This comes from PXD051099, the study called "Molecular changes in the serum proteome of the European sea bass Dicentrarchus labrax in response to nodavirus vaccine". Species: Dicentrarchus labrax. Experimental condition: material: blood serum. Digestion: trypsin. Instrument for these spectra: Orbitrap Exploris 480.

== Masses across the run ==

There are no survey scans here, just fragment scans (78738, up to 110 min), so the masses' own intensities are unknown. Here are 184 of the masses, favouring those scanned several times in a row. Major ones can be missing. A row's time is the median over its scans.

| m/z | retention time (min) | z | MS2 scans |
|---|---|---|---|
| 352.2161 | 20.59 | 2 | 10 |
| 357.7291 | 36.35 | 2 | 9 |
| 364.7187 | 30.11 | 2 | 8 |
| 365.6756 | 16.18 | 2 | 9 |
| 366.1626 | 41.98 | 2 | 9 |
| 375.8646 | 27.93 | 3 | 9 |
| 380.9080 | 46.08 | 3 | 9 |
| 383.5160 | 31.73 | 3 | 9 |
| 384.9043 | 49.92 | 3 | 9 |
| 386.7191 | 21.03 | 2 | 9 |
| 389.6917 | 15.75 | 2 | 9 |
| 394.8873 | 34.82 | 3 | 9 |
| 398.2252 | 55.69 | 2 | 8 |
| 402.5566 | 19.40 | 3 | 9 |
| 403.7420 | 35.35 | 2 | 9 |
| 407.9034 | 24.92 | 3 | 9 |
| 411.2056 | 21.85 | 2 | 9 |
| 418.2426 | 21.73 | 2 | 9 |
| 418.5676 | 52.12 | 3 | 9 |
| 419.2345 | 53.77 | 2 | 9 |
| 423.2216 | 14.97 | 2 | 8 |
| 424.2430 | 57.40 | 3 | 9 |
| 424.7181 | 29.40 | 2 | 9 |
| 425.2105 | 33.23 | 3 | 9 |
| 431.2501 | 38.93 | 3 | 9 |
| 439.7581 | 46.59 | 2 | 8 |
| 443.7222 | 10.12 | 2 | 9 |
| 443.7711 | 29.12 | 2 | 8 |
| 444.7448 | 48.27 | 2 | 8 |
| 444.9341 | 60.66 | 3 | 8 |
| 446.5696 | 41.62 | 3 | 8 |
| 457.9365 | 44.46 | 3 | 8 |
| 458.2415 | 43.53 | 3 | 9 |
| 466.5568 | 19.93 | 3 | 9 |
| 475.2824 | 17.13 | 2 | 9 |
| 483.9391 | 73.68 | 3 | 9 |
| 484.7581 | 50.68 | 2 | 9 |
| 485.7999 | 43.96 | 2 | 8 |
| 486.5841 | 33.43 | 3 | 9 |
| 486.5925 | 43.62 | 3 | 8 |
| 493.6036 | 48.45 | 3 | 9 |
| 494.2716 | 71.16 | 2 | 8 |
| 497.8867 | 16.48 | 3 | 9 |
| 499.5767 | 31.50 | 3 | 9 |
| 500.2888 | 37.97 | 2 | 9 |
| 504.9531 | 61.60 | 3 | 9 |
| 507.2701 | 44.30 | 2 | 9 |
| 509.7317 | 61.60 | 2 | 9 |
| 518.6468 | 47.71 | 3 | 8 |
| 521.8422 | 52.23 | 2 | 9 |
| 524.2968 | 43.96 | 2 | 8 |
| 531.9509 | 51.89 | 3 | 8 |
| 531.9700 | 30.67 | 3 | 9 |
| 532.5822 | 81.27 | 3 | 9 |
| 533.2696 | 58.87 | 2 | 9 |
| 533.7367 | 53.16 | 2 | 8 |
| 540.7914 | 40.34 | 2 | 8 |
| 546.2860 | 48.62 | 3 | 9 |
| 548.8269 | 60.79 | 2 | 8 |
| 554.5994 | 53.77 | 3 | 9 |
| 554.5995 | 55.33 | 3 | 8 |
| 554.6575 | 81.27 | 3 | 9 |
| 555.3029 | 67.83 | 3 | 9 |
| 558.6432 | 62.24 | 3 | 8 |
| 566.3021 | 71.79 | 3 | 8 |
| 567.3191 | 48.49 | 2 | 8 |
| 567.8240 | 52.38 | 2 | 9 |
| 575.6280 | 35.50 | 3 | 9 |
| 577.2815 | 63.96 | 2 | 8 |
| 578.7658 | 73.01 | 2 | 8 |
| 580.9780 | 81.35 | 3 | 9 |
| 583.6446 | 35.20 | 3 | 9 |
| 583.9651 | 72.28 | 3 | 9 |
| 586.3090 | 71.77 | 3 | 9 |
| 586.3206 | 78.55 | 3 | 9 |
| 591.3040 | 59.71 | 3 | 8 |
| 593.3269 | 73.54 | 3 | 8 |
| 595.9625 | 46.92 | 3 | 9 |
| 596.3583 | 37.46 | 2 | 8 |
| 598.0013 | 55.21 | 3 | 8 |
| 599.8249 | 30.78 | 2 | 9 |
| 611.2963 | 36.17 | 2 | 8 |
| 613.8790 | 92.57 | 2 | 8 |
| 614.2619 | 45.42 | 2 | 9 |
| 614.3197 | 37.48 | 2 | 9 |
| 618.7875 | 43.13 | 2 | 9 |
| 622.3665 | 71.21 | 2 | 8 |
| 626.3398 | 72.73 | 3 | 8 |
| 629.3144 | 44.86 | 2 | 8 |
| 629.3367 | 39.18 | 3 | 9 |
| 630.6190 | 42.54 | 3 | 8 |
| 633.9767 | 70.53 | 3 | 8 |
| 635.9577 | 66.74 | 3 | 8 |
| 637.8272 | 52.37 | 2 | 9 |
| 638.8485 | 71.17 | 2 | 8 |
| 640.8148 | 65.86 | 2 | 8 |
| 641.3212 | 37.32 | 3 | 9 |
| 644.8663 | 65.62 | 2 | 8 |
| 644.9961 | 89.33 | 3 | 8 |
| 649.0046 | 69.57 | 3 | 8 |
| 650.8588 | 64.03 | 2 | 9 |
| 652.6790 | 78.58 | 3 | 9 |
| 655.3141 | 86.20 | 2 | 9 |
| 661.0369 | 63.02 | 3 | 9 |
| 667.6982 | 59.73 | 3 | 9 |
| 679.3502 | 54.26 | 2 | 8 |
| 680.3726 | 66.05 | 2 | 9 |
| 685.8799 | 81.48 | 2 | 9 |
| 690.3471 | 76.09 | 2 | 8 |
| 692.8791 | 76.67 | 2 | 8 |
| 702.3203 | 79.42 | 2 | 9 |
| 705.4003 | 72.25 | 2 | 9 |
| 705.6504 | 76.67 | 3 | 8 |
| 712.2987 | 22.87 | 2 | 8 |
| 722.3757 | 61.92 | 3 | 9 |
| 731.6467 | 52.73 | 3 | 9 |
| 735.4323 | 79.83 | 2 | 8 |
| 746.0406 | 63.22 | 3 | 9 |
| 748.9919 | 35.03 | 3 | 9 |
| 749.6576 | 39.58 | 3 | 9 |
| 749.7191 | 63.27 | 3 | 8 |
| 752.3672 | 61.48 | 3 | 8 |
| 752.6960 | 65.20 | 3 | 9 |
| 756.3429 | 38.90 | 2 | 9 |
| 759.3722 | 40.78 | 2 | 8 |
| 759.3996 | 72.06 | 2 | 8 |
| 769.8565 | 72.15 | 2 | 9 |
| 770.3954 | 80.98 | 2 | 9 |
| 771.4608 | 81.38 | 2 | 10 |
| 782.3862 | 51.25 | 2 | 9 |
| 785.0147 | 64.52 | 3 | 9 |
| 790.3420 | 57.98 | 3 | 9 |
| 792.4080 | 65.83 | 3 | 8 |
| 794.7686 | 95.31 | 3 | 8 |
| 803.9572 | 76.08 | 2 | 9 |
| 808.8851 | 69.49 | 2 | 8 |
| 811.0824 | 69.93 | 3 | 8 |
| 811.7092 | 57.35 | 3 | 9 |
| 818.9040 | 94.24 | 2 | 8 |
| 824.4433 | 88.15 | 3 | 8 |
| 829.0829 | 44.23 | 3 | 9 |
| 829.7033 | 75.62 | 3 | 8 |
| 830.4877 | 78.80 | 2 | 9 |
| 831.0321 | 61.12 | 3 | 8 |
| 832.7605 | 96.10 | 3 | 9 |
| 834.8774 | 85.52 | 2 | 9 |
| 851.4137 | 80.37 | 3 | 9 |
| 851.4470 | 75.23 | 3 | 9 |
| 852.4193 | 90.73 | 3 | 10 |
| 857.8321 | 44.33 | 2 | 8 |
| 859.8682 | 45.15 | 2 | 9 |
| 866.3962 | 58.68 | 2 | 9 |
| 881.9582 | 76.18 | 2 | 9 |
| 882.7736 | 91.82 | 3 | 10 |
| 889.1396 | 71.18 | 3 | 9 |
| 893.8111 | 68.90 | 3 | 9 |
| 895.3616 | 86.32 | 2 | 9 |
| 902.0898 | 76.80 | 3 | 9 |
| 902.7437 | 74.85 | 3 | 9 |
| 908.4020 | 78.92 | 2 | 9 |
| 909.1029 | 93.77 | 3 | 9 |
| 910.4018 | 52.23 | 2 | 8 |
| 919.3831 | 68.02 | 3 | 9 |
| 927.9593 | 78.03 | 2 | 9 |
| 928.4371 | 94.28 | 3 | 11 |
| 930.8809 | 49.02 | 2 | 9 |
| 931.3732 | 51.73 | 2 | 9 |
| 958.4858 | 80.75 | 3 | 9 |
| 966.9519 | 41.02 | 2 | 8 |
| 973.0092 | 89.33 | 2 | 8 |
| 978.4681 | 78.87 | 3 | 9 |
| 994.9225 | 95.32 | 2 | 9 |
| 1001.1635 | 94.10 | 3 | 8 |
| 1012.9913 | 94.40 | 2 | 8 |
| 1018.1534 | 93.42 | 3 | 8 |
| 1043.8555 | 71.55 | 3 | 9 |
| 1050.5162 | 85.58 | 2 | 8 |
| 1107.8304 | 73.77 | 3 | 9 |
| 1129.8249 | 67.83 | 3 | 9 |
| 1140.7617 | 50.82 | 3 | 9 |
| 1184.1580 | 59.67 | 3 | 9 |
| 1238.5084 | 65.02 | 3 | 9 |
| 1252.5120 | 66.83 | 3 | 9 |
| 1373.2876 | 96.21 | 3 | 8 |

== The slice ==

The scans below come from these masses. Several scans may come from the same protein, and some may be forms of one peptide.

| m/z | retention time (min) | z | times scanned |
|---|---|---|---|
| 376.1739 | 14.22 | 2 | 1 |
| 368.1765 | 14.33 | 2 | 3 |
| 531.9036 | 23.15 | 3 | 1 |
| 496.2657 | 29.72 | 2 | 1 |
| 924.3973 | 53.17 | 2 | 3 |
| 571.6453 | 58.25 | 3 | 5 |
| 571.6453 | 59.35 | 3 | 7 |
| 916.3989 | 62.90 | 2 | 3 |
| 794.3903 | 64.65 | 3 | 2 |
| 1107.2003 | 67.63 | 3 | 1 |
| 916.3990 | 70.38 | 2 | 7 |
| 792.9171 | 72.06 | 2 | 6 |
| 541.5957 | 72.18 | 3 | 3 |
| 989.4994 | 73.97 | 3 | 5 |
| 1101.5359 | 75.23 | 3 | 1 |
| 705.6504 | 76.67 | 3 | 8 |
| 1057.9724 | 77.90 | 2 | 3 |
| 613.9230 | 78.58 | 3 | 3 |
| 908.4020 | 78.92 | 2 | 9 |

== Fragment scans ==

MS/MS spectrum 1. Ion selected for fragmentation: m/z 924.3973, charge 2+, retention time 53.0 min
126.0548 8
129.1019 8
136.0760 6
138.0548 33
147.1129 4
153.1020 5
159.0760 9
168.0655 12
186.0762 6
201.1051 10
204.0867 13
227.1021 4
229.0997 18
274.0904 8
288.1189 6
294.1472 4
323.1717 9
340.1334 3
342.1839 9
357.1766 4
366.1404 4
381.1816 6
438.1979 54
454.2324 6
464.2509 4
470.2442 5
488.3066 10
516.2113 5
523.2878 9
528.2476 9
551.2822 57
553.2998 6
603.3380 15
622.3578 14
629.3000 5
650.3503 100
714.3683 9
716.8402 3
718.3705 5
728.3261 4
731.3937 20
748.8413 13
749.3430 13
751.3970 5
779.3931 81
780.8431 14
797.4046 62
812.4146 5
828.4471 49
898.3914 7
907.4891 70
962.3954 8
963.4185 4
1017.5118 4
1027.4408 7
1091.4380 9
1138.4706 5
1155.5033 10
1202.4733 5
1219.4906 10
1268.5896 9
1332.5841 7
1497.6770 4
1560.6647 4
Best candidate: TGEPMLQESM(ox)AEFSM(ox)K
Certainty: 0.90
Also possible: -
From: Serpin peptidase inhibitor, clade G (C1 inhibitor), member 1 (serping1, A0A8C4IUI1)
Explained peaks: 780.8431 y13^2, 749.3430 y13-CH4SO^2 isotope, 748.8413 y13-CH4SO^2, 1155.5033 y10-CH4SO, 1219.4906 y10, 1091.4380 y9, 528.2476 y4, 159.0760 b2, 1268.5896 y11-CH4SO, 129.1019 y1-H2O, 962.3954 y8, 1332.5841 y11, 898.3914 y8-CH4SO, 1027.4408 y9-CH4SO, 381.1816 y3, 288.1189 b3, 629.3000 b6, 1202.4733 y10-NH3, 516.2113 b5, 294.1472 y2, 728.3261 y6, 147.1129 y1, 464.2509 y4-CH4SO, 1560.6647 y13

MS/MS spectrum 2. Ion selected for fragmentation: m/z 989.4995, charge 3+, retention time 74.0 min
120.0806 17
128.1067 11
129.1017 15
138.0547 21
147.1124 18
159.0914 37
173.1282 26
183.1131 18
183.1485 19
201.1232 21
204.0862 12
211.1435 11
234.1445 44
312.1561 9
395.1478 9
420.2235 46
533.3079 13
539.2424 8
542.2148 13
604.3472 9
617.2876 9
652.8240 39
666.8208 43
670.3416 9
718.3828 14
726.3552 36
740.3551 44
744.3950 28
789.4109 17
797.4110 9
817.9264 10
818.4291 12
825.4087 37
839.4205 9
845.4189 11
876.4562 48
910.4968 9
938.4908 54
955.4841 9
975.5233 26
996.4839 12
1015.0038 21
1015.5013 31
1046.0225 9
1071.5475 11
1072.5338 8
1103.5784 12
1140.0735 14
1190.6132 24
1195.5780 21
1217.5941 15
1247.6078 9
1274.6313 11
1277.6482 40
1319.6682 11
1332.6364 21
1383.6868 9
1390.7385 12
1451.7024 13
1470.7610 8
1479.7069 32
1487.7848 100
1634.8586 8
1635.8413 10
Best candidate: VTEGSTIHLPC(cam)HFPLSSQVSANALWSK
Certainty: 0.99
Also possible: -
From: Serpin peptidase inhibitor, clade G (C1 inhibitor), member 1 (serping1, A0A8C4IUI1)
Explained peaks: 1487.7848 y14, 938.4908 b9, 876.4562 y8, 420.2235 y3, 740.3551 b13^2, 234.1445 y2, 666.8208 b12^2, 1277.6482 y12, 159.0914 imm W, 825.4087 b8, 1479.7069 b13, 1015.5013 y18^2 isotope, 744.3950 y14^2, 975.5233 y9, 173.1282 a2, 1190.6132 y11, 1015.0038 y18^2, 201.1232 b2, 1195.5780 b11, 1332.6364 b12, 183.1485 LP-CO internal, 147.1124 y1, 183.1131 b2-H2O, 120.0806 imm F, 1217.5941 b23^2, 129.1017 y1-H2O, 1140.0735 y20^2, 718.3828 y6, 533.3079 y4, 1451.7024 a13, 542.2148 PC(cam)HF internal, 996.4839 b18^2, 1390.7385 y13, 1103.5784 y10, 818.4291 y15^2 isotope, 211.1435 LP internal, 1071.5475 y19^2, 845.4189 b15^2, 817.9264 y15^2, 1383.6868 y25^2, 797.4110 a8, 604.3472 y5, 910.4968 a9, 1046.0225 b19^2, 312.1561 b3-H2O, 395.1478 PC(cam)H internal, 670.3416 b7-H2O, 1634.8586 y15, 1470.7610 y14-NH3

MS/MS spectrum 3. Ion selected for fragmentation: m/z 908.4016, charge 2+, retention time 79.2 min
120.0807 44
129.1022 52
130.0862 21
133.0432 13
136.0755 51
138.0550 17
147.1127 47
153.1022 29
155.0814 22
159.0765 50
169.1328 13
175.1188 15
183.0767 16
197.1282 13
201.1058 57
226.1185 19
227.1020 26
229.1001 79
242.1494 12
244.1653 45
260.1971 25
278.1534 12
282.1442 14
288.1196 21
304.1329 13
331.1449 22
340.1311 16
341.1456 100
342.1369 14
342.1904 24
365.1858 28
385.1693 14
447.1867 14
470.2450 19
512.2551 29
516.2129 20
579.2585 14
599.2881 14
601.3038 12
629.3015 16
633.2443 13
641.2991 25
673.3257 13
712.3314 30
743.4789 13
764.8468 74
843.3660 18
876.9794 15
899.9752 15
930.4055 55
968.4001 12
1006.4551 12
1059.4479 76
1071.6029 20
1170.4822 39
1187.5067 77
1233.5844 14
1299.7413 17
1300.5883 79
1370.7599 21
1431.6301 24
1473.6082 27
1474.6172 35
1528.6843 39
Relative to scan 1, this peptide measures about 31.99 Da lighter. The peaks in common include scan 1's b2, b3, b5, b6 and y1. Moved by the same mass: scan 1's y8 to 930.4055, y9 to 1059.4479, y10 to 1187.5067, y11 to 1300.5883, y13 to 1528.6843.
Best candidate: TGEPMLQESMAEFSMK
Certainty: 0.99
Also possible: -
From: Serpin peptidase inhibitor, clade G (C1 inhibitor), member 1 (serping1, A0A8C4IUI1)
Explained peaks: 229.1001 PM internal, 1300.5883 y11, 1187.5067 y10, 1059.4479 y9, 764.8468 y13^2, 201.1058 PM-CO internal, 930.4055 y8, 129.1022 y1-H2O, 159.0765 b2, 147.1127 y1, 120.0807 imm F, 1170.4822 y10-NH3, 1528.6843 y13, 712.3314 y6, 512.2551 y4, 365.1858 y3, 227.1020 EP internal, 641.2991 y5, 1431.6301 y12, 130.0862 y1-NH3, 288.1196 b3, 516.2129 b5, 470.2450 PMLQ internal, 843.3660 y7, 629.3015 b6, 385.1693 b4, 599.2881 PMLQE internal, 278.1534 y2, 242.1494 LQ internal, 601.3038 a6

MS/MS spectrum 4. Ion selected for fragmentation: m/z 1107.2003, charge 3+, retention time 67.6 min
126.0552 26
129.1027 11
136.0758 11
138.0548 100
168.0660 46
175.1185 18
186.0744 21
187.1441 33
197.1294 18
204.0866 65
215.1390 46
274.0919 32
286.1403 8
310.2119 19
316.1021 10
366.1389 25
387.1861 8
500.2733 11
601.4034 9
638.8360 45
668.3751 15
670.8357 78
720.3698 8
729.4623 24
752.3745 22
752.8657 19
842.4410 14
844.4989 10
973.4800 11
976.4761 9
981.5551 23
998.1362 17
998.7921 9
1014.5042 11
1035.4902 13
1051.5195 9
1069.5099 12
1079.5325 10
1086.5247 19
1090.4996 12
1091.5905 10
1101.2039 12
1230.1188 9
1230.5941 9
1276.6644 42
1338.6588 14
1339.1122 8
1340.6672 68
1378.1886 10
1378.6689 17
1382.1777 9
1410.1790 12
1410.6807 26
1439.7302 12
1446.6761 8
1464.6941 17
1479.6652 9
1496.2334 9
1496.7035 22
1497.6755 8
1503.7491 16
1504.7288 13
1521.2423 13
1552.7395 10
Best candidate: LTLGDGSTDDNEKVEQLYPM(ox)DHDQSIILR picked at isotope +1
Certainty: 0.85
Also possible: -
From: Serpin peptidase inhibitor, clade G (C1 inhibitor), member 1 (serping1, A0A8C4IUI1)
Explained peaks: 670.8357 y11^2, 1340.6672 y11, 215.1390 b2, 638.8360 y11-CH4SO^2, 1276.6644 y11-CH4SO, 187.1441 a2, 1410.6807 y24^2 isotope, 729.4623 y6, 981.5551 y8, 752.3745 y12^2, 310.2119 b3-H2O, 197.1294 b2-H2O, 175.1185 y1, 1503.7491 y12, 1035.4902 y27^3, 1439.7302 y12-CH4SO, 1410.1790 y24^2, 1101.2039 parent-NH3^3, 136.0758 imm Y, 500.2733 b5, 1552.7395 y27^2, 1079.5325 y9-NH3, 844.4989 y7, 601.4034 y5, 1230.1188 y20^2, 720.3698 y12-CH4SO^2, 286.1403 LGD internal

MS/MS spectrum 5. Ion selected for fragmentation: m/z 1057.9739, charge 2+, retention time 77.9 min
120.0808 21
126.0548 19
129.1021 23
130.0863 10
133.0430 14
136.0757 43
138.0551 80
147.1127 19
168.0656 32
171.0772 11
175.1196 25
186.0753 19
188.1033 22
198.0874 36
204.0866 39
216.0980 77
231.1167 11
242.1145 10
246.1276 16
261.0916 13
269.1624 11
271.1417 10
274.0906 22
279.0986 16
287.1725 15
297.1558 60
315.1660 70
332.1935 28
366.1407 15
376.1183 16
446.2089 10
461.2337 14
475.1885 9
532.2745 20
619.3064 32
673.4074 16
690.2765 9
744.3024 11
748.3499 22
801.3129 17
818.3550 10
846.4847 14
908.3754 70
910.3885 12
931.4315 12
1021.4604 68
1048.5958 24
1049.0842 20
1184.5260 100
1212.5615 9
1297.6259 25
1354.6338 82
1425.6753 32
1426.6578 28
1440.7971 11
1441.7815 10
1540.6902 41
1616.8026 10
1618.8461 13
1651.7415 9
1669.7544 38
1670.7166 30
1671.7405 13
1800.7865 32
Best candidate: NTVMEDAGLYIC(cam)ESAEGQK
Certainty: 0.99
Also possible: -
From: Serpin peptidase inhibitor, clade G (C1 inhibitor), member 1 (serping1, A0A8C4IUI1)
Explained peaks: 1184.5260 y10, 1354.6338 y12, 216.0980 b2, 908.3754 y8, 315.1660 b3, 1021.4604 y9, 297.1558 b3-H2O, 136.0757 imm Y, 1540.6902 y14, 1669.7544 y15, 198.0874 b2-H2O, 1425.6753 y13, 619.3064 y6, 1800.7865 y16, 332.1935 y3, 1297.6259 y11, 129.1021 y1-H2O, 748.3499 y7, 188.1033 a2, 532.2745 y5, 147.1127 y1, 801.3129 b8-NH3, 376.1183 MED internal, 287.1725 a3, 133.0430 imm C(cam), 461.2337 y4, 261.0916 ME internal, 931.4315 b9, 231.1167 VM internal, 446.2089 b4, 130.0863 y1-NH3, 690.2765 b6, 1651.7415 y15-H2O, 475.1885 VMED internal

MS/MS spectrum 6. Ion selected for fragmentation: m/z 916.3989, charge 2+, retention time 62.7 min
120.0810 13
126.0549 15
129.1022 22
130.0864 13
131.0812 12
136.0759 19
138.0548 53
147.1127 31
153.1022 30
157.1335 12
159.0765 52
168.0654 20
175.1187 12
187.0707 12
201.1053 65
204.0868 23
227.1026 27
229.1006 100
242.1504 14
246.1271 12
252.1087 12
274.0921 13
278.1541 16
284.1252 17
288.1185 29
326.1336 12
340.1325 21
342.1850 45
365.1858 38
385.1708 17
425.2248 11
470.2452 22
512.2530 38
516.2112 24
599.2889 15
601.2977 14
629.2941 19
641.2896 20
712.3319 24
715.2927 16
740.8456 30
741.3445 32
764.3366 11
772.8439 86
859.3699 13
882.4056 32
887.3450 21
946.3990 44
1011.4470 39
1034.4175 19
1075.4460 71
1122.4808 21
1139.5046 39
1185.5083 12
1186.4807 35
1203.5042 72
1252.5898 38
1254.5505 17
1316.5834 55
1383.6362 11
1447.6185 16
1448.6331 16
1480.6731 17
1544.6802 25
Against scan 1, the neutral mass is about 16.00 Da lighter. Recurring here: that scan's b2, b3, b5, b6 and y1. Shifted by that mass: that scan's y2 to 278.1541, y3 to 365.1858, y4 to 512.2530, y6 to 712.3319, y8 to 946.3990.
Best candidate: TGEPMLQESM(ox)AEFSMK
Certainty: 0.99
Also possible: -
From: Serpin peptidase inhibitor, clade G (C1 inhibitor), member 1 (serping1, A0A8C4IUI1)
Explained peaks: 229.1006 PM internal, 772.8439 y13^2, 1203.5042 y10, 1075.4460 y9, 201.1053 PM-CO internal, 1316.5834 y11, 159.0765 b2, 342.1850 PML internal, 946.3990 y8, 1139.5046 y10-CH4SO, 1011.4470 y9-CH4SO, 512.2530 y4, 1252.5898 y11-CH4SO, 365.1858 y3, 1186.4807 y10-NH3, 882.4056 y8-CH4SO, 741.3445 y13-CH4SO^2 isotope, 147.1127 y1, 740.8456 y13-CH4SO^2, 288.1185 b3, 227.1026 EP internal, 1544.6802 y13, 712.3319 y6, 516.2112 b5, 470.2452 PMLQ internal, 129.1022 y1-H2O, 641.2896 y5, 629.2941 b6, 385.1708 b4, 1480.6731 y13-CH4SO, 284.1252 GEP internal, 1448.6331 y12 isotope, 1447.6185 y12, 278.1541 y2, 599.2889 PMLQE internal, 242.1504 LQ internal, 601.2977 a6, 120.0810 imm F, 859.3699 y7, 130.0864 y1-NH3, 187.0707 GE internal, 131.0812 a2, 764.3366 y13-NH3^2

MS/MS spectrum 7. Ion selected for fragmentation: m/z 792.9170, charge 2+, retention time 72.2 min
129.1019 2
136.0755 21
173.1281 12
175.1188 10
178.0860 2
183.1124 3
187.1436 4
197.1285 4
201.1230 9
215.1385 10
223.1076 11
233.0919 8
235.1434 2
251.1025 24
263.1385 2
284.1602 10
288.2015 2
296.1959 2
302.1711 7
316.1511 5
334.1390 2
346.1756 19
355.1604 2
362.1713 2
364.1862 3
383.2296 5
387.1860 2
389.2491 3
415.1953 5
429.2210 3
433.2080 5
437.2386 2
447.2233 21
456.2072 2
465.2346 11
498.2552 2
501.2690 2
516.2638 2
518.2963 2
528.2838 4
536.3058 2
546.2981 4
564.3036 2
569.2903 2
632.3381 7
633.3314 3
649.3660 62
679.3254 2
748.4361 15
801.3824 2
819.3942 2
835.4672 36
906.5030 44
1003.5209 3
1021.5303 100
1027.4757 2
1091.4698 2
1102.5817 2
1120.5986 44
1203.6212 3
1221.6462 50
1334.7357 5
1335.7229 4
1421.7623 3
Best candidate: YSITVDASVPYTIR
Certainty: 0.99
Also possible: -
From: Serpin peptidase inhibitor, clade G (C1 inhibitor), member 1 (serping1, A0A8C4IUI1)
Explained peaks: 1021.5303 y9, 649.3660 y5, 1221.6462 y11, 1120.5986 y10, 906.5030 y8, 835.4672 y7, 251.1025 b2, 447.2233 b4-H2O, 136.0755 imm Y, 346.1756 b3-H2O, 748.4361 y6, 173.1281 SI-CO internal, 223.1076 a2, 465.2346 b4, 215.1385 IT internal, 284.1602 SVP internal, 175.1188 y1, 201.1230 SI internal, 233.0919 b2-H2O, 632.3381 y5-NH3, 302.1711 SIT internal, 1334.7357 y12, 316.1511 TVD internal, 197.1285 VP internal, 187.1436 IT-CO internal, 389.2491 y3, 364.1862 b3, 1003.5209 y9-H2O, 1421.7623 y13, 183.1124 SI-H2O internal, 288.2015 y2, 564.3036 b5, 387.1860 TVDA internal, 819.3942 b8-H2O, 536.3058 a5, 1102.5817 y10-H2O, 679.3254 b6, 362.1713 PYT internal, 437.2386 a4

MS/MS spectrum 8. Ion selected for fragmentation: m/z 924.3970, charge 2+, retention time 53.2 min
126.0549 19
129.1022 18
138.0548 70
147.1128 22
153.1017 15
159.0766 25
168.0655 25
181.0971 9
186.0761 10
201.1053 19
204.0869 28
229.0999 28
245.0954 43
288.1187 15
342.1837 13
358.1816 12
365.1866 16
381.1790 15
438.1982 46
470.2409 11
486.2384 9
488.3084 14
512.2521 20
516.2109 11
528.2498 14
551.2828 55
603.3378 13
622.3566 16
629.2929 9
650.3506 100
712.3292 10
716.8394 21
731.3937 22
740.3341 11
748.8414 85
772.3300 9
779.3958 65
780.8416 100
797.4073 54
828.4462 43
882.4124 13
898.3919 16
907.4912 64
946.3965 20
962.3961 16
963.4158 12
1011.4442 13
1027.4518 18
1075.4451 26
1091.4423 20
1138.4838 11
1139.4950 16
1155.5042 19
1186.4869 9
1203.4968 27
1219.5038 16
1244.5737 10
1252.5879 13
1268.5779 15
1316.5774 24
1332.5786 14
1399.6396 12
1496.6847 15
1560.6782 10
The same precursor as scan 1 and at about the same time. Shared peaks include scan 1's y3, y4, y8, y9, y10, y11, y13 and y13^2.
Best candidate: TGEPMLQESM(ox)AEFSM(ox)K
Certainty: 0.85
Also possible: TGEPM(ox)LQESM(ox)AEFSMK (prob. 0.15)
The doubt is over which residue is modified.
From: Serpin peptidase inhibitor, clade G (C1 inhibitor), member 1 (serping1, A0A8C4IUI1)
Explained peaks (top candidate): 780.8416 y13^2, 748.8414 y13-CH4SO^2, 159.0766 b2, 147.1128 y1, 1091.4423 y9, 1155.5042 y10-CH4SO, 129.1022 y1-H2O, 962.3961 y8, 898.3919 y8-CH4SO, 1219.5038 y10, 1268.5779 y11-CH4SO, 1496.6847 y13-CH4SO, 288.1187 b3, 381.1790 y3, 528.2498 y4, 1332.5786 y11, 740.3341 b7-NH3, 516.2109 b5, 1560.6782 y13, 772.3300 y13-NH3^2, 629.2929 b6

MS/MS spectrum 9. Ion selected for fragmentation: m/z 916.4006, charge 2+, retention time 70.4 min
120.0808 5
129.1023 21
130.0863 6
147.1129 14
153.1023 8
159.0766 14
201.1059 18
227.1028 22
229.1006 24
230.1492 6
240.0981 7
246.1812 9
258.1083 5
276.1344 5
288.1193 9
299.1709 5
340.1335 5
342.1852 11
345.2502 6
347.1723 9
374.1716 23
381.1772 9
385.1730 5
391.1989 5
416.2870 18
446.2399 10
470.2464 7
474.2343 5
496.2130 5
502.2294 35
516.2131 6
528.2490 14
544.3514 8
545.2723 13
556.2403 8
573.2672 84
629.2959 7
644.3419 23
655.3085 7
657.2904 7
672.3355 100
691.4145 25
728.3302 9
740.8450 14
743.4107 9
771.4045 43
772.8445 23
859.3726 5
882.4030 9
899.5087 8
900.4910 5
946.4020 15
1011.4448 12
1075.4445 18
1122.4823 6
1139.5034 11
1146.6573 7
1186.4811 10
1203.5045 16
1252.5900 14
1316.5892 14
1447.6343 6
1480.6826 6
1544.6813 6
Same precursor as scan 6, but 8 min later. A modification may sit on another residue here, which would move the fragments between the two sites. The peaks in common include that scan's y7, y8, y9, y10, y11, y12, y13 and y13^2.
Best candidate: TGEPMLQESMAEFSM(ox)K
Certainty: 0.99
Also possible: -
From: Serpin peptidase inhibitor, clade G (C1 inhibitor), member 1 (serping1, A0A8C4IUI1)
Explained peaks: 772.8445 y13^2, 129.1023 y1-H2O, 1075.4445 y9, 1203.5045 y10, 946.4020 y8, 1316.5892 y11, 147.1129 y1, 528.2490 y4, 159.0766 b2, 740.8450 y13-CH4SO^2, 1252.5900 y11-CH4SO, 1011.4448 y9-CH4SO, 1139.5034 y10-CH4SO, 342.1852 PML internal, 1186.4811 y10-NH3, 288.1193 b3, 882.4030 y8-CH4SO, 381.1772 y3, 728.3302 y6, 629.2959 b6, 470.2464 PMLQ internal, 657.2904 y5, 1544.6813 y13, 516.2131 b5, 1480.6826 y13-CH4SO, 230.1492 y2-CH4SO, 130.0863 y1-NH3, 1447.6343 y12, 859.3726 y7, 120.0808 imm F, 385.1730 b4

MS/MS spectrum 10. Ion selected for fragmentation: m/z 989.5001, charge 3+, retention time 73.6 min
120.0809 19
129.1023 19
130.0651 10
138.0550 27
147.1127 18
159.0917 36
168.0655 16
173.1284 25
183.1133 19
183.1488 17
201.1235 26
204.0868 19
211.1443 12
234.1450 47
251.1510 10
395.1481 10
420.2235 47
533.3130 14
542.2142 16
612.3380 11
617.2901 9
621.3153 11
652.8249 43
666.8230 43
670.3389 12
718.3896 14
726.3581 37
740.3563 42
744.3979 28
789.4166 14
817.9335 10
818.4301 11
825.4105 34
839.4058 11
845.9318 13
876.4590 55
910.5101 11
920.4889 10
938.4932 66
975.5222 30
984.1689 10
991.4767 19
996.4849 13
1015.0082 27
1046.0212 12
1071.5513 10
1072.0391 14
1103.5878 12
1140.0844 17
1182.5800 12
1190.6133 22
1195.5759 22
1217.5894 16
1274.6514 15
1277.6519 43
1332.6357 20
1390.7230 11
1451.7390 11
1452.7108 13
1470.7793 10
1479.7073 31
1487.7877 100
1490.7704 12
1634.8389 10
Same precursor as scan 2 and at about the same time. Recurring here: that scan's y13, y14, y14^2, y15, y15^2, y18^2, y19^2 and y20^2.
Best candidate: VTEGSTIHLPC(cam)HFPLSSQVSANALWSK
Certainty: 0.99
Also possible: -
From: Serpin peptidase inhibitor, clade G (C1 inhibitor), member 1 (serping1, A0A8C4IUI1)
Explained peaks: 1487.7877 y14, 938.4932 b9, 876.4590 y8, 234.1450 y2, 420.2235 y3, 666.8230 b12^2, 1277.6519 y12, 740.3563 b13^2, 159.0917 imm W, 825.4105 b8, 1479.7073 b13, 975.5222 y9, 744.3979 y14^2, 1015.0082 y18^2, 201.1235 b2, 173.1284 a2, 1190.6133 y11, 1195.5759 b11, 1332.6357 b12, 120.0809 imm F, 129.1023 y1-H2O, 183.1133 b2-H2O, 147.1127 y1, 183.1488 LP-CO internal, 1140.0844 y20^2, 1217.5894 b23^2, 542.2142 PC(cam)HF internal, 789.4166 y7, 718.3896 y6, 533.3130 y4, 996.4849 b18^2, 1046.0212 b19^2, 1103.5878 y10, 211.1443 LP internal, 670.3389 b7-H2O, 612.3380 PLSSQV internal, 1390.7230 y13, 818.4301 y15^2 isotope, 1071.5513 y19^2, 395.1481 PC(cam)H internal, 1634.8389 y15, 920.4889 b9-H2O, 817.9335 y15^2, 251.1510 IH internal

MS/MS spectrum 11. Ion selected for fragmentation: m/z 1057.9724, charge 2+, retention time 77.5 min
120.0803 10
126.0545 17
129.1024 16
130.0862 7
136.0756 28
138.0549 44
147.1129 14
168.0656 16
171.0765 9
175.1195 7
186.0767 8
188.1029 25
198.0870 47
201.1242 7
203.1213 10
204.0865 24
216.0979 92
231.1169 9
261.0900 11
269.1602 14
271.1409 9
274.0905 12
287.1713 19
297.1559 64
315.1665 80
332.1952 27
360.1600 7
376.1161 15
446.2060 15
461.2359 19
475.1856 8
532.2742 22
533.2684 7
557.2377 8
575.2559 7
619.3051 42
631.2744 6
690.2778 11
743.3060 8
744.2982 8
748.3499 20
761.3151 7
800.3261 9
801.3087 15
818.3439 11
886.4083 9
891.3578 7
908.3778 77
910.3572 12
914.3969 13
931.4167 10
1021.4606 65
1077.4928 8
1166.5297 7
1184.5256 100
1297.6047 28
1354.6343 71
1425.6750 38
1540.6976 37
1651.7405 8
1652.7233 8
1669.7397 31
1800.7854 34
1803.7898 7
Same precursor as scan 5 and at about the same time. The peaks in common include that scan's y9, y10, y11, y12, y13, y14, y15 and y16.
Best candidate: NTVMEDAGLYIC(cam)ESAEGQK
Certainty: 0.99
Also possible: -
From: Serpin peptidase inhibitor, clade G (C1 inhibitor), member 1 (serping1, A0A8C4IUI1)
Explained peaks: 1184.5256 y10, 216.0979 b2, 315.1665 b3, 908.3778 y8, 1354.6343 y12, 1021.4606 y9, 297.1559 b3-H2O, 198.0870 b2-H2O, 619.3051 y6, 1425.6750 y13, 1540.6976 y14, 1800.7854 y16, 1669.7397 y15, 136.0756 imm Y, 1297.6047 y11, 332.1952 y3, 188.1029 a2, 532.2742 y5, 748.3499 y7, 461.2359 y4, 287.1713 a3, 129.1024 y1-H2O, 446.2060 b4, 801.3087 b8-NH3, 376.1161 MED internal, 147.1129 y1, 914.3969 b9-NH3, 818.3439 b8, 261.0900 ME internal, 690.2778 b6, 931.4167 b9, 203.1213 VM-CO internal, 800.3261 b8-H2O, 231.1169 VM internal, 475.1856 VMED internal, 743.3060 b7-H2O, 557.2377 b5-H2O, 1651.7405 y15-H2O, 1652.7233 y15-NH3, 761.3151 b7, 130.0862 y1-NH3, 360.1600 VME internal, 201.1242 TV internal, 575.2559 b5, 891.3578 y8-NH3

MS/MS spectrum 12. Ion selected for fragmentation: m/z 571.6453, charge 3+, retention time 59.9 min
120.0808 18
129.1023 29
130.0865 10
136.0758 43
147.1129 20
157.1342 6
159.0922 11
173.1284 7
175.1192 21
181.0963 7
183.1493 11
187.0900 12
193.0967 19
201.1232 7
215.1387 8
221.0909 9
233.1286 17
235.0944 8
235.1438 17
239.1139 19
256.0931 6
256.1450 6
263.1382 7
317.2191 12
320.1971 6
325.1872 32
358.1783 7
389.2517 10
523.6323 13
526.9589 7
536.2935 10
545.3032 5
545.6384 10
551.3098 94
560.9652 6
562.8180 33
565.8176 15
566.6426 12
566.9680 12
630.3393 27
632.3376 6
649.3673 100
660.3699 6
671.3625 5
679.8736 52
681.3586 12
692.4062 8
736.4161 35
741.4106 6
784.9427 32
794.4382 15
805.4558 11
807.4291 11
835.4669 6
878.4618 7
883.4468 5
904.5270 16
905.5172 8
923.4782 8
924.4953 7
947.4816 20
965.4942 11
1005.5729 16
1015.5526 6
Relative to scan 7, this peptide measures about 128.09 Da heavier. Shared peaks include that scan's y1, y3, y5 and y7. Moved by the same mass: that scan's b6 to 807.4291 (b7 here).
Best candidate: KYSITVDASVPYTIR
Certainty: 0.99
Also possible: -
From: Serpin peptidase inhibitor, clade G (C1 inhibitor), member 1 (serping1, A0A8C4IUI1)
Explained peaks: 649.3673 y5, 136.0758 imm Y, 325.1872 y5^2, 175.1192 y1, 947.4816 b9-H2O, 965.4942 b9, 807.4291 b7, 389.2517 y3, 878.4618 b8, 181.0963 b3-H2O^2, 835.4669 y7, 632.3376 y5-NH3

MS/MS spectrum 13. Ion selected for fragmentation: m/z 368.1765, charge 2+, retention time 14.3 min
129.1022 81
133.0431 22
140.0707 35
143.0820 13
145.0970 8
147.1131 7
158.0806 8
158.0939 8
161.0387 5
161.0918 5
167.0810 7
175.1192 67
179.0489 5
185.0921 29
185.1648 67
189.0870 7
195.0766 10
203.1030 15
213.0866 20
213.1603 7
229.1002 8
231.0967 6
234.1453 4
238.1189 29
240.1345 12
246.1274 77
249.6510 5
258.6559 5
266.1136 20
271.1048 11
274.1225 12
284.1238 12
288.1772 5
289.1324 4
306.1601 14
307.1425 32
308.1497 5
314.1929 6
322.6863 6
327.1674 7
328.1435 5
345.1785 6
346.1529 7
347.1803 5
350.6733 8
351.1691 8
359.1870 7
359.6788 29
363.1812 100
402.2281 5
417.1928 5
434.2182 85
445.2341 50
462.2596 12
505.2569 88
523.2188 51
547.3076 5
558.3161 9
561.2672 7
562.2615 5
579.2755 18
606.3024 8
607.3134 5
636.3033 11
Best candidate: ETAAGMR
Certainty: 0.99
Also possible: -
From: Serpin peptidase inhibitor, clade G (C1 inhibitor), member 1 (serping1, A0A8C4IUI1)
Explained peaks: 363.1812 y3, 505.2569 y5, 434.2182 y4, 175.1192 y1, 213.0866 b2-H2O, 203.1030 a2, 306.1601 y2, 284.1238 b3-H2O, 606.3024 y6, 158.0939 y1-NH3, 346.1529 y3-NH3, 231.0967 b2, 417.1928 y4-NH3, 289.1324 y2-NH3

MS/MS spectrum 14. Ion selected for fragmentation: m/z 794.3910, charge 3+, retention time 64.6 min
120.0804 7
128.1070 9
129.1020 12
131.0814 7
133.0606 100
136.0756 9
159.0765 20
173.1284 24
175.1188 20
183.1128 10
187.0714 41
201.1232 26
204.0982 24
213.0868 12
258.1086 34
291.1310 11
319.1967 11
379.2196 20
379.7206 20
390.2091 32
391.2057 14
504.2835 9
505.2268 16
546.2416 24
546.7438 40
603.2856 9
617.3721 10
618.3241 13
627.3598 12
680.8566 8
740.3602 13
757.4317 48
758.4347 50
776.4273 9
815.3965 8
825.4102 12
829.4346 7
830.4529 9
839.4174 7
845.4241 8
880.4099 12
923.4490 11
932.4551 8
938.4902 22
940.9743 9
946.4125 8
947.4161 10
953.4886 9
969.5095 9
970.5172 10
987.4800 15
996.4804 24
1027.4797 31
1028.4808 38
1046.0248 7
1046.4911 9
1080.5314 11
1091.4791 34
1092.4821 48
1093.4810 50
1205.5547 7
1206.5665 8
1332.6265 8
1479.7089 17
Against scan 2, the neutral mass is about 585.33 Da lighter. Shared peaks include that scan's b8, b9, b12, b13, b13^2, b15^2, b18^2 and b19^2. Shifted by that mass: scan 2's y6 to 133.0606 (y1 here), y8 to 291.1310 (y3 here).
Best candidate: VTEGSTIHLPC(cam)HFPLSSQVSAN
Certainty: 0.99
Also possible: -
From: Serpin peptidase inhibitor, clade G (C1 inhibitor), member 1 (serping1, A0A8C4IUI1)
Explained peaks: 133.0606 y1, 187.0714 y2-NH3, 201.1232 b2, 173.1284 a2, 996.4804 b18^2, 204.0982 y2, 938.4902 b9, 1479.7089 b13, 987.4800 b18-H2O^2, 740.3602 b13^2, 825.4102 b8, 923.4490 b17-H2O^2, 1080.5314 b20-H2O^2, 291.1310 y3, 183.1128 b2-H2O, 845.4241 b15^2, 932.4551 b17^2, 1332.6265 b12, 120.0804 imm F, 1046.0248 b19^2

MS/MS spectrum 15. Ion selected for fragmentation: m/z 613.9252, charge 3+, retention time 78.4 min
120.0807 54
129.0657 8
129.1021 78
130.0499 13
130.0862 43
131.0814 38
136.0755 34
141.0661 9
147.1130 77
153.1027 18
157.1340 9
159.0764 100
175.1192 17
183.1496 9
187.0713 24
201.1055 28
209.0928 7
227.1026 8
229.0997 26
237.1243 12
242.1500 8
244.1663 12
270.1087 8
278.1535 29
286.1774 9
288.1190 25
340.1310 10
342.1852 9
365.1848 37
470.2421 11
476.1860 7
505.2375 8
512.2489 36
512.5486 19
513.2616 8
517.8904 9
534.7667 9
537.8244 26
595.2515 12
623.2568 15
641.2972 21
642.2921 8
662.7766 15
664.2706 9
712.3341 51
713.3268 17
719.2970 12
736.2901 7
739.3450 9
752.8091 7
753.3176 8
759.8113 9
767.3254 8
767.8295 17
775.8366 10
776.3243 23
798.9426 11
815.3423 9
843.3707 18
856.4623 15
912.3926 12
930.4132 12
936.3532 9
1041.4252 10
Best candidate: unknown

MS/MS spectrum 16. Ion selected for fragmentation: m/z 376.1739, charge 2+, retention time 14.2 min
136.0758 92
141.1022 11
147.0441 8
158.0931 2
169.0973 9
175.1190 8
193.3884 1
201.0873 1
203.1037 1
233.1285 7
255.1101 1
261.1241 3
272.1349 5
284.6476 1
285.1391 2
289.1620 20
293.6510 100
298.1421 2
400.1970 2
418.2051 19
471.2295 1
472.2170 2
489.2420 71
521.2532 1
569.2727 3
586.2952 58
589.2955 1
Best candidate: ETAAGM(ox)R
Certainty: 0.90
Also possible: -
From: Serpin peptidase inhibitor, clade G (C1 inhibitor), member 1 (serping1, A0A8C4IUI1)
Explained peaks: 175.1190 y1, 261.1241 y5^2, 158.0931 y1-NH3, 521.2532 y5, 203.1037 a2

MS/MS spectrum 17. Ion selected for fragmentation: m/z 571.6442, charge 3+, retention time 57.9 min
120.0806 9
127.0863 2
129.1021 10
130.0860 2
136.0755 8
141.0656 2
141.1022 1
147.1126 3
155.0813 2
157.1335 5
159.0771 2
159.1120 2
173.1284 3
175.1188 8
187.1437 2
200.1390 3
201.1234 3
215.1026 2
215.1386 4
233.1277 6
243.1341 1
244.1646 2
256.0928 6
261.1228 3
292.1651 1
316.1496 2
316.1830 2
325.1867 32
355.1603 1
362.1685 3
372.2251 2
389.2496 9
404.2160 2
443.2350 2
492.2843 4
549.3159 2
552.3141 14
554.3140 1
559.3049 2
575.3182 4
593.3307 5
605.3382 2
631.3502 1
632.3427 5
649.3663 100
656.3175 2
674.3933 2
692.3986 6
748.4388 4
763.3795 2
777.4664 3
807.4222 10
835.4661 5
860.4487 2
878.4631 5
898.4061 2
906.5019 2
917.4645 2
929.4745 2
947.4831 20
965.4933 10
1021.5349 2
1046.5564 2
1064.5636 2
Same precursor as scan 12, but 2 min earlier. The peaks in common include that scan's b7, b8, b9, y1, y3, y5, y5^2 and y7.
Best candidate: KYSITVDASVPYTIR
Certainty: 0.99
Also possible: -
From: Serpin peptidase inhibitor, clade G (C1 inhibitor), member 1 (serping1, A0A8C4IUI1)
Explained peaks: 649.3663 y5, 325.1867 y5^2, 947.4831 b9-H2O, 552.3141 y4, 807.4222 b7, 965.4933 b9, 389.2496 y3, 175.1188 y1, 136.0755 imm Y, 692.3986 b6, 233.1277 PY-CO internal, 632.3427 y5-NH3, 878.4631 b8, 835.4661 y7, 593.3307 b5, 215.1386 IT internal, 748.4388 y6, 575.3182 b5-H2O, 492.2843 b4, 201.1234 SI internal, 261.1228 PY internal, 362.1685 b3-NH3, 173.1284 SI-CO internal, 215.1026 VD internal, 187.1437 IT-CO internal, 674.3933 b6-H2O, 906.5019 y8, 159.0771 AS internal, 1021.5349 y9, 860.4487 b8-H2O, 316.1496 TVD internal, 404.2160 b7^2, 141.0656 AS-H2O internal, 1064.5636 b10, 1046.5564 b10-H2O, 372.2251 y3-NH3, 316.1830 y5-H2O^2, 631.3502 y5-H2O, 292.1651 b2

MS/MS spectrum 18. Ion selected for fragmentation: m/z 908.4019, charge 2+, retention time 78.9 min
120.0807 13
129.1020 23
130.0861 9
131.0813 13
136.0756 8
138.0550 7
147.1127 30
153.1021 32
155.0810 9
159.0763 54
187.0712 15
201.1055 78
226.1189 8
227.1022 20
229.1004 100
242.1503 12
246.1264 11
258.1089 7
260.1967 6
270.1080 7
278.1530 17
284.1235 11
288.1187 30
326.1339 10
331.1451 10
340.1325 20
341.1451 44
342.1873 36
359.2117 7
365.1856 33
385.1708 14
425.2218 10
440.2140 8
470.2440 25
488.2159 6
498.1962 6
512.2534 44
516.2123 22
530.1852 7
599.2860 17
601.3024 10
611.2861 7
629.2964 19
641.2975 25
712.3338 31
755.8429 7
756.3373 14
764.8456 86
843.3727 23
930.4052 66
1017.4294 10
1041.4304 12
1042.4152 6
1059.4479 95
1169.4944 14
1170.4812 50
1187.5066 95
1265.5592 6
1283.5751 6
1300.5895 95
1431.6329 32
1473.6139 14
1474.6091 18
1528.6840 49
Same precursor as scan 3 and at about the same time. Recurring here: that scan's y7, y8, y9, y10, y11, y12, y13 and y13^2.
Best candidate: TGEPMLQESMAEFSMK
Certainty: 0.99
Also possible: -
From: Serpin peptidase inhibitor, clade G (C1 inhibitor), member 1 (serping1, A0A8C4IUI1)
Explained peaks: 229.1004 PM internal, 1187.5066 y10, 1300.5895 y11, 1059.4479 y9, 764.8456 y13^2, 201.1055 PM-CO internal, 930.4052 y8, 159.0763 b2, 1170.4812 y10-NH3, 1528.6840 y13, 512.2534 y4, 342.1873 PML internal, 365.1856 y3, 1431.6329 y12, 712.3338 y6, 147.1127 y1, 288.1187 b3, 470.2440 PMLQ internal, 641.2975 y5, 843.3727 y7, 129.1020 y1-H2O, 516.2123 b5, 227.1022 EP internal, 629.2964 b6, 278.1530 y2, 599.2860 PMLQE internal, 187.0712 GE internal, 1169.4944 y10-H2O, 756.3373 y13-NH3^2, 385.1708 b4, 131.0813 a2, 120.0807 imm F, 1041.4304 y9-H2O, 242.1503 LQ internal, 284.1235 GEP internal, 601.3024 a6, 130.0861 y1-NH3, 258.1089 QE internal, 270.1080 b3-H2O, 755.8429 y13-H2O^2, 611.2861 b6-H2O, 1042.4152 y9-NH3, 498.1962 b5-H2O, 1283.5751 y11-NH3, 488.2159 a5

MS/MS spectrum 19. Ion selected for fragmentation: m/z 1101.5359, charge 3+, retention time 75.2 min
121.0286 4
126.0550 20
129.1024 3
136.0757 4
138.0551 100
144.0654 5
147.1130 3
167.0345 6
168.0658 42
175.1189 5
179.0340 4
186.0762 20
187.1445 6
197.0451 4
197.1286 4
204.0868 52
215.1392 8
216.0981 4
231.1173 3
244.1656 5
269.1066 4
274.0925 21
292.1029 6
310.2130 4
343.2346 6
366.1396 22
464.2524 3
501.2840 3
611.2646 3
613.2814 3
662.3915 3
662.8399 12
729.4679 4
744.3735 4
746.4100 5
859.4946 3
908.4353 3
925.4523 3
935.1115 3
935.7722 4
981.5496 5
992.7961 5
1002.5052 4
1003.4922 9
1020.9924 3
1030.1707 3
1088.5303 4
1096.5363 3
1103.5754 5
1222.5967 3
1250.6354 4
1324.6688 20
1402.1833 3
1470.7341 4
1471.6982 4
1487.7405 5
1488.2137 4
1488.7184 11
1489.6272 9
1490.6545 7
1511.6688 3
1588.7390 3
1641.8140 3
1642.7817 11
Best candidate: LTLGDGSTDDNEKVEQLYPMDHDQSIILR
Certainty: 0.90
Also possible: -
From: Serpin peptidase inhibitor, clade G (C1 inhibitor), member 1 (serping1, A0A8C4IUI1)
Explained peaks: 1324.6688 y11, 662.8399 y11^2, 1488.7184 y26^2 isotope, 215.1392 b2, 187.1445 a2, 981.5496 y8, 175.1189 y1, 1487.7405 y12, 197.1286 b2-H2O, 1488.2137 y26^2, 136.0757 imm Y, 729.4679 y6, 744.3735 y12^2, 310.2130 b3-H2O, 1402.1833 y24^2, 908.4353 b17^2

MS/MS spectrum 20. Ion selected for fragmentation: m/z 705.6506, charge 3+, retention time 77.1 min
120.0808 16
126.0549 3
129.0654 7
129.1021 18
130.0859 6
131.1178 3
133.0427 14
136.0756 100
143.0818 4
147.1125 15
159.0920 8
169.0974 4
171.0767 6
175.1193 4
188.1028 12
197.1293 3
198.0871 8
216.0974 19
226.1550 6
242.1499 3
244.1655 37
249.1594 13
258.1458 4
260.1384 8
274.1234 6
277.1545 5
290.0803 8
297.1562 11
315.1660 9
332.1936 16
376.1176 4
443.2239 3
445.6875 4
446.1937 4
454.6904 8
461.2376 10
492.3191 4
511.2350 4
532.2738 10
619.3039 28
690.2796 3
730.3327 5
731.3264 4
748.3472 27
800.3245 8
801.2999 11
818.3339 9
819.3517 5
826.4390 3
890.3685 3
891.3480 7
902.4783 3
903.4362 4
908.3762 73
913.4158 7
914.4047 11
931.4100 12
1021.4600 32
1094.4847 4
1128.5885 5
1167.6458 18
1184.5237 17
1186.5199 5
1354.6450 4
The same neutral mass as scan 11, at another charge and at about the same time. Recurring here: that scan's y3, y4, y5, y6, y7, y8, y9 and y10.
Best candidate: NTVMEDAGLYIC(cam)ESAEGQK
Certainty: 0.99
Also possible: -
From: Serpin peptidase inhibitor, clade G (C1 inhibitor), member 1 (serping1, A0A8C4IUI1)
Explained peaks: 136.0756 imm Y, 908.3762 y8, 1021.4600 y9, 619.3039 y6, 748.3472 y7, 216.0974 b2, 129.1021 y1-H2O, 1184.5237 y10, 332.1936 y3, 147.1125 y1, 133.0427 imm C(cam), 249.1594 LY-CO internal, 931.4100 b9, 188.1028 a2, 801.2999 b8-NH3, 297.1562 b3-H2O, 461.2376 y4, 532.2738 y5, 818.3339 b8, 315.1660 b3, 290.0803 C(cam)E internal, 800.3245 b8-H2O, 454.6904 y8^2, 198.0871 b2-H2O, 891.3480 y8-NH3, 913.4158 b9-H2O, 129.0654 AG internal, 130.0859 y1-NH3, 274.1234 IC(cam) internal, 730.3327 y7-H2O, 277.1545 LY internal, 511.2350 y9^2, 376.1176 MED internal, 446.1937 y8-H2O^2 isotope, 731.3264 y7-NH3, 258.1458 y2-NH3, 1094.4847 b10, 445.6875 y8-H2O^2, 242.1499 AGL internal, 690.2796 b6, 443.2239 y4-H2O, 890.3685 y8-H2O

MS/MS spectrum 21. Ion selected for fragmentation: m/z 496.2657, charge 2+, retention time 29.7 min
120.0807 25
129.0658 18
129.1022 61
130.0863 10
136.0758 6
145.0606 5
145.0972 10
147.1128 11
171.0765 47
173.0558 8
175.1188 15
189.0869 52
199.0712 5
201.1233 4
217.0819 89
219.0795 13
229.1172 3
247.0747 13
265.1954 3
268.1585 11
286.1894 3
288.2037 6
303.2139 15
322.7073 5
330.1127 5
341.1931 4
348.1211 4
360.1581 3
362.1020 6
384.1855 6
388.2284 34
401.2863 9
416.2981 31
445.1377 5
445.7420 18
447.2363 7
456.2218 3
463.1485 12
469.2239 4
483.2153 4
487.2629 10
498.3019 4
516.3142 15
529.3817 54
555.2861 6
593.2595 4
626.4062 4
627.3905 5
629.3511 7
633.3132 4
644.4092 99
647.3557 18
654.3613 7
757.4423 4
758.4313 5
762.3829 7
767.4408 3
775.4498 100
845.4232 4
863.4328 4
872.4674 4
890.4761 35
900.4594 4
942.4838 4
Best candidate: TDMDIIRK
Certainty: 0.99
Also possible: -
From: Serpin peptidase inhibitor, clade G (C1 inhibitor), member 1 (serping1, A0A8C4IUI1)
Explained peaks: 775.4498 y6, 644.4092 y5, 217.0819 b2, 129.1022 y1-H2O, 529.3817 y4, 189.0869 a2, 890.4761 y7, 388.2284 y6^2, 416.2981 y3, 445.7420 y7^2, 303.2139 y2, 219.0795 DM-CO internal, 247.0747 DM internal, 463.1485 b4, 147.1128 y1, 487.2629 parent-H2O^2, 130.0863 y1-NH3, 362.1020 DMD internal, 330.1127 b3-H2O, 322.7073 y5^2, 445.1377 b4-H2O, 199.0712 b2-H2O, 201.1233 DI-CO internal, 757.4423 y6-H2O, 845.4232 b7, 348.1211 b3, 872.4674 y7-H2O, 498.3019 DIIR internal, 265.1954 y4^2, 229.1172 DI internal, 360.1581 MDI internal, 286.1894 y2-NH3

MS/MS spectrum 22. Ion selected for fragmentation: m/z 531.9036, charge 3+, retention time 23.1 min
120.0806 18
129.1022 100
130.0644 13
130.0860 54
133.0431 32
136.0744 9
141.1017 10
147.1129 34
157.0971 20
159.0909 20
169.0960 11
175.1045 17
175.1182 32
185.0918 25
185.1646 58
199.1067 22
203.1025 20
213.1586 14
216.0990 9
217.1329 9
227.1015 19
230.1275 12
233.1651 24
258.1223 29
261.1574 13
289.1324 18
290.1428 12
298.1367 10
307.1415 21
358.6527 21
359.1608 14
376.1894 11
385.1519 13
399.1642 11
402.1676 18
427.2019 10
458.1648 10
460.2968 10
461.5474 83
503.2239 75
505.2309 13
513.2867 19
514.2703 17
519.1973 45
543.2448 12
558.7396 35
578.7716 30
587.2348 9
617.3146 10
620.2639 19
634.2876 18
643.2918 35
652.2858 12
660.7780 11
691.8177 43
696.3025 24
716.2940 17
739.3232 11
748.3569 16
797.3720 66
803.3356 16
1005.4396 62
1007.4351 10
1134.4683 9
Best candidate: TTAWEPC(cam)KDENSR
Certainty: 0.99
Also possible: -
From: Serpin peptidase inhibitor, clade G (C1 inhibitor), member 1 (serping1, A0A8C4IUI1)
Explained peaks: 503.2239 y8^2, 1005.4396 y8, 558.7396 y9-H2O^2, 175.1182 y1, 133.0431 imm C(cam), 185.0918 b2-H2O, 696.3025 y11^2, 203.1025 b2, 159.0909 imm W, 620.2639 y5, 175.1045 a2, 748.3569 y6, 505.2309 y4, 660.7780 y10^2, 376.1894 y3, 1134.4683 y9

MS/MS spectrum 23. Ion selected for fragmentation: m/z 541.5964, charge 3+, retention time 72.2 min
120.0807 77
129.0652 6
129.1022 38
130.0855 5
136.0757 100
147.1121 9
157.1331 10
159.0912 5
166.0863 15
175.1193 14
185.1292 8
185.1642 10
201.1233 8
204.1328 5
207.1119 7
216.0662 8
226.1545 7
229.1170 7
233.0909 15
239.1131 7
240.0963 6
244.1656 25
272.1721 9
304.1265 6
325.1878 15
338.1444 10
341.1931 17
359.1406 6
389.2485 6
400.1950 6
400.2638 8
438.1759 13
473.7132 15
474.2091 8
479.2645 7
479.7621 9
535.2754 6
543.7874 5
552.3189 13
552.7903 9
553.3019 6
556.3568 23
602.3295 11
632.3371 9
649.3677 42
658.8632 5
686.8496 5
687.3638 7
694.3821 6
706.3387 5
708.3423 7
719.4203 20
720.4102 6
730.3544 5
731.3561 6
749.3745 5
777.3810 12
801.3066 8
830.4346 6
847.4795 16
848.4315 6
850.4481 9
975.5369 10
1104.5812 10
Best candidate: YSITVDASVPYTIR with a calcium ion in place of two protons (+37.947 Da) (unlocalised)
Certainty: 0.40
Also possible: -
From: Serpin peptidase inhibitor, clade G (C1 inhibitor), member 1 (serping1, A0A8C4IUI1), if the peptide is right
Explained peaks: 136.0757 imm Y, 649.3677 y5, 233.0909 b2-H2O, 325.1878 y5^2, 175.1193 y1, 552.3189 y4, 632.3371 y5-NH3, 389.2485 y3, 686.8496 y12^2, 730.3544 y13^2

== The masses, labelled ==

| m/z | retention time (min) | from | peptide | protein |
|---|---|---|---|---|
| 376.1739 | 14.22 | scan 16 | ETAAGM(ox)R | serping1 |
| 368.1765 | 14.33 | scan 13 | ETAAGMR | serping1 |
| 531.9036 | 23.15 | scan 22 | TTAWEPC(cam)KDENSR | serping1 |
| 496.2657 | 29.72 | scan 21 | TDMDIIRK | serping1 |
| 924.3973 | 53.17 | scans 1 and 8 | TGEPMLQESM(ox)AEFSM(ox)K | serping1 |
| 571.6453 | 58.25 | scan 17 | KYSITVDASVPYTIR | serping1 |
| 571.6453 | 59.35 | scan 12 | KYSITVDASVPYTIR | serping1 |
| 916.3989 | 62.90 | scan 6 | TGEPMLQESM(ox)AEFSMK | serping1 |
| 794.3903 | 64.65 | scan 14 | VTEGSTIHLPC(cam)HFPLSSQVSAN | serping1 |
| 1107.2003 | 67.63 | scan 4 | LTLGDGSTDDNEKVEQLYPM(ox)DHDQSIILR picked at isotope +1 | serping1 |
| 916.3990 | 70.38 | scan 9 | TGEPMLQESMAEFSM(ox)K | serping1 |
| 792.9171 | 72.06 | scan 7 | YSITVDASVPYTIR | serping1 |
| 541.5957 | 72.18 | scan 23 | YSITVDASVPYTIR + a calcium ion in place of two protons (+37.947 Da) (site open) (only a guess) | serping1, if the peptide is right |
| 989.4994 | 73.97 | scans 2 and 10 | VTEGSTIHLPC(cam)HFPLSSQVSANALWSK | serping1 |
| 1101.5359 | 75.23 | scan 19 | LTLGDGSTDDNEKVEQLYPMDHDQSIILR | serping1 |
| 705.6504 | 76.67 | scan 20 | NTVMEDAGLYIC(cam)ESAEGQK | serping1 |
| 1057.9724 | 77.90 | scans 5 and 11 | NTVMEDAGLYIC(cam)ESAEGQK | serping1 |
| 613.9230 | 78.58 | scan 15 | unknown | - |
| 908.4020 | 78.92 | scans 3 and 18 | TGEPMLQESMAEFSMK | serping1 |

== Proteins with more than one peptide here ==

- Scans 1, 2, 3, 4, 5, 6, 7, 8, 9, 10, 11, 12, 13, 14, 16, 17, 18, 19, 20, 21 and 22: 10 peptides of Serpin peptidase inhibitor, clade G (C1 inhibitor), member 1 (serping1, A0A8C4IUI1). These scans cover residues 93-148, 151-198 and 221-249 of its 598 residues. Scan 23 may belong here too.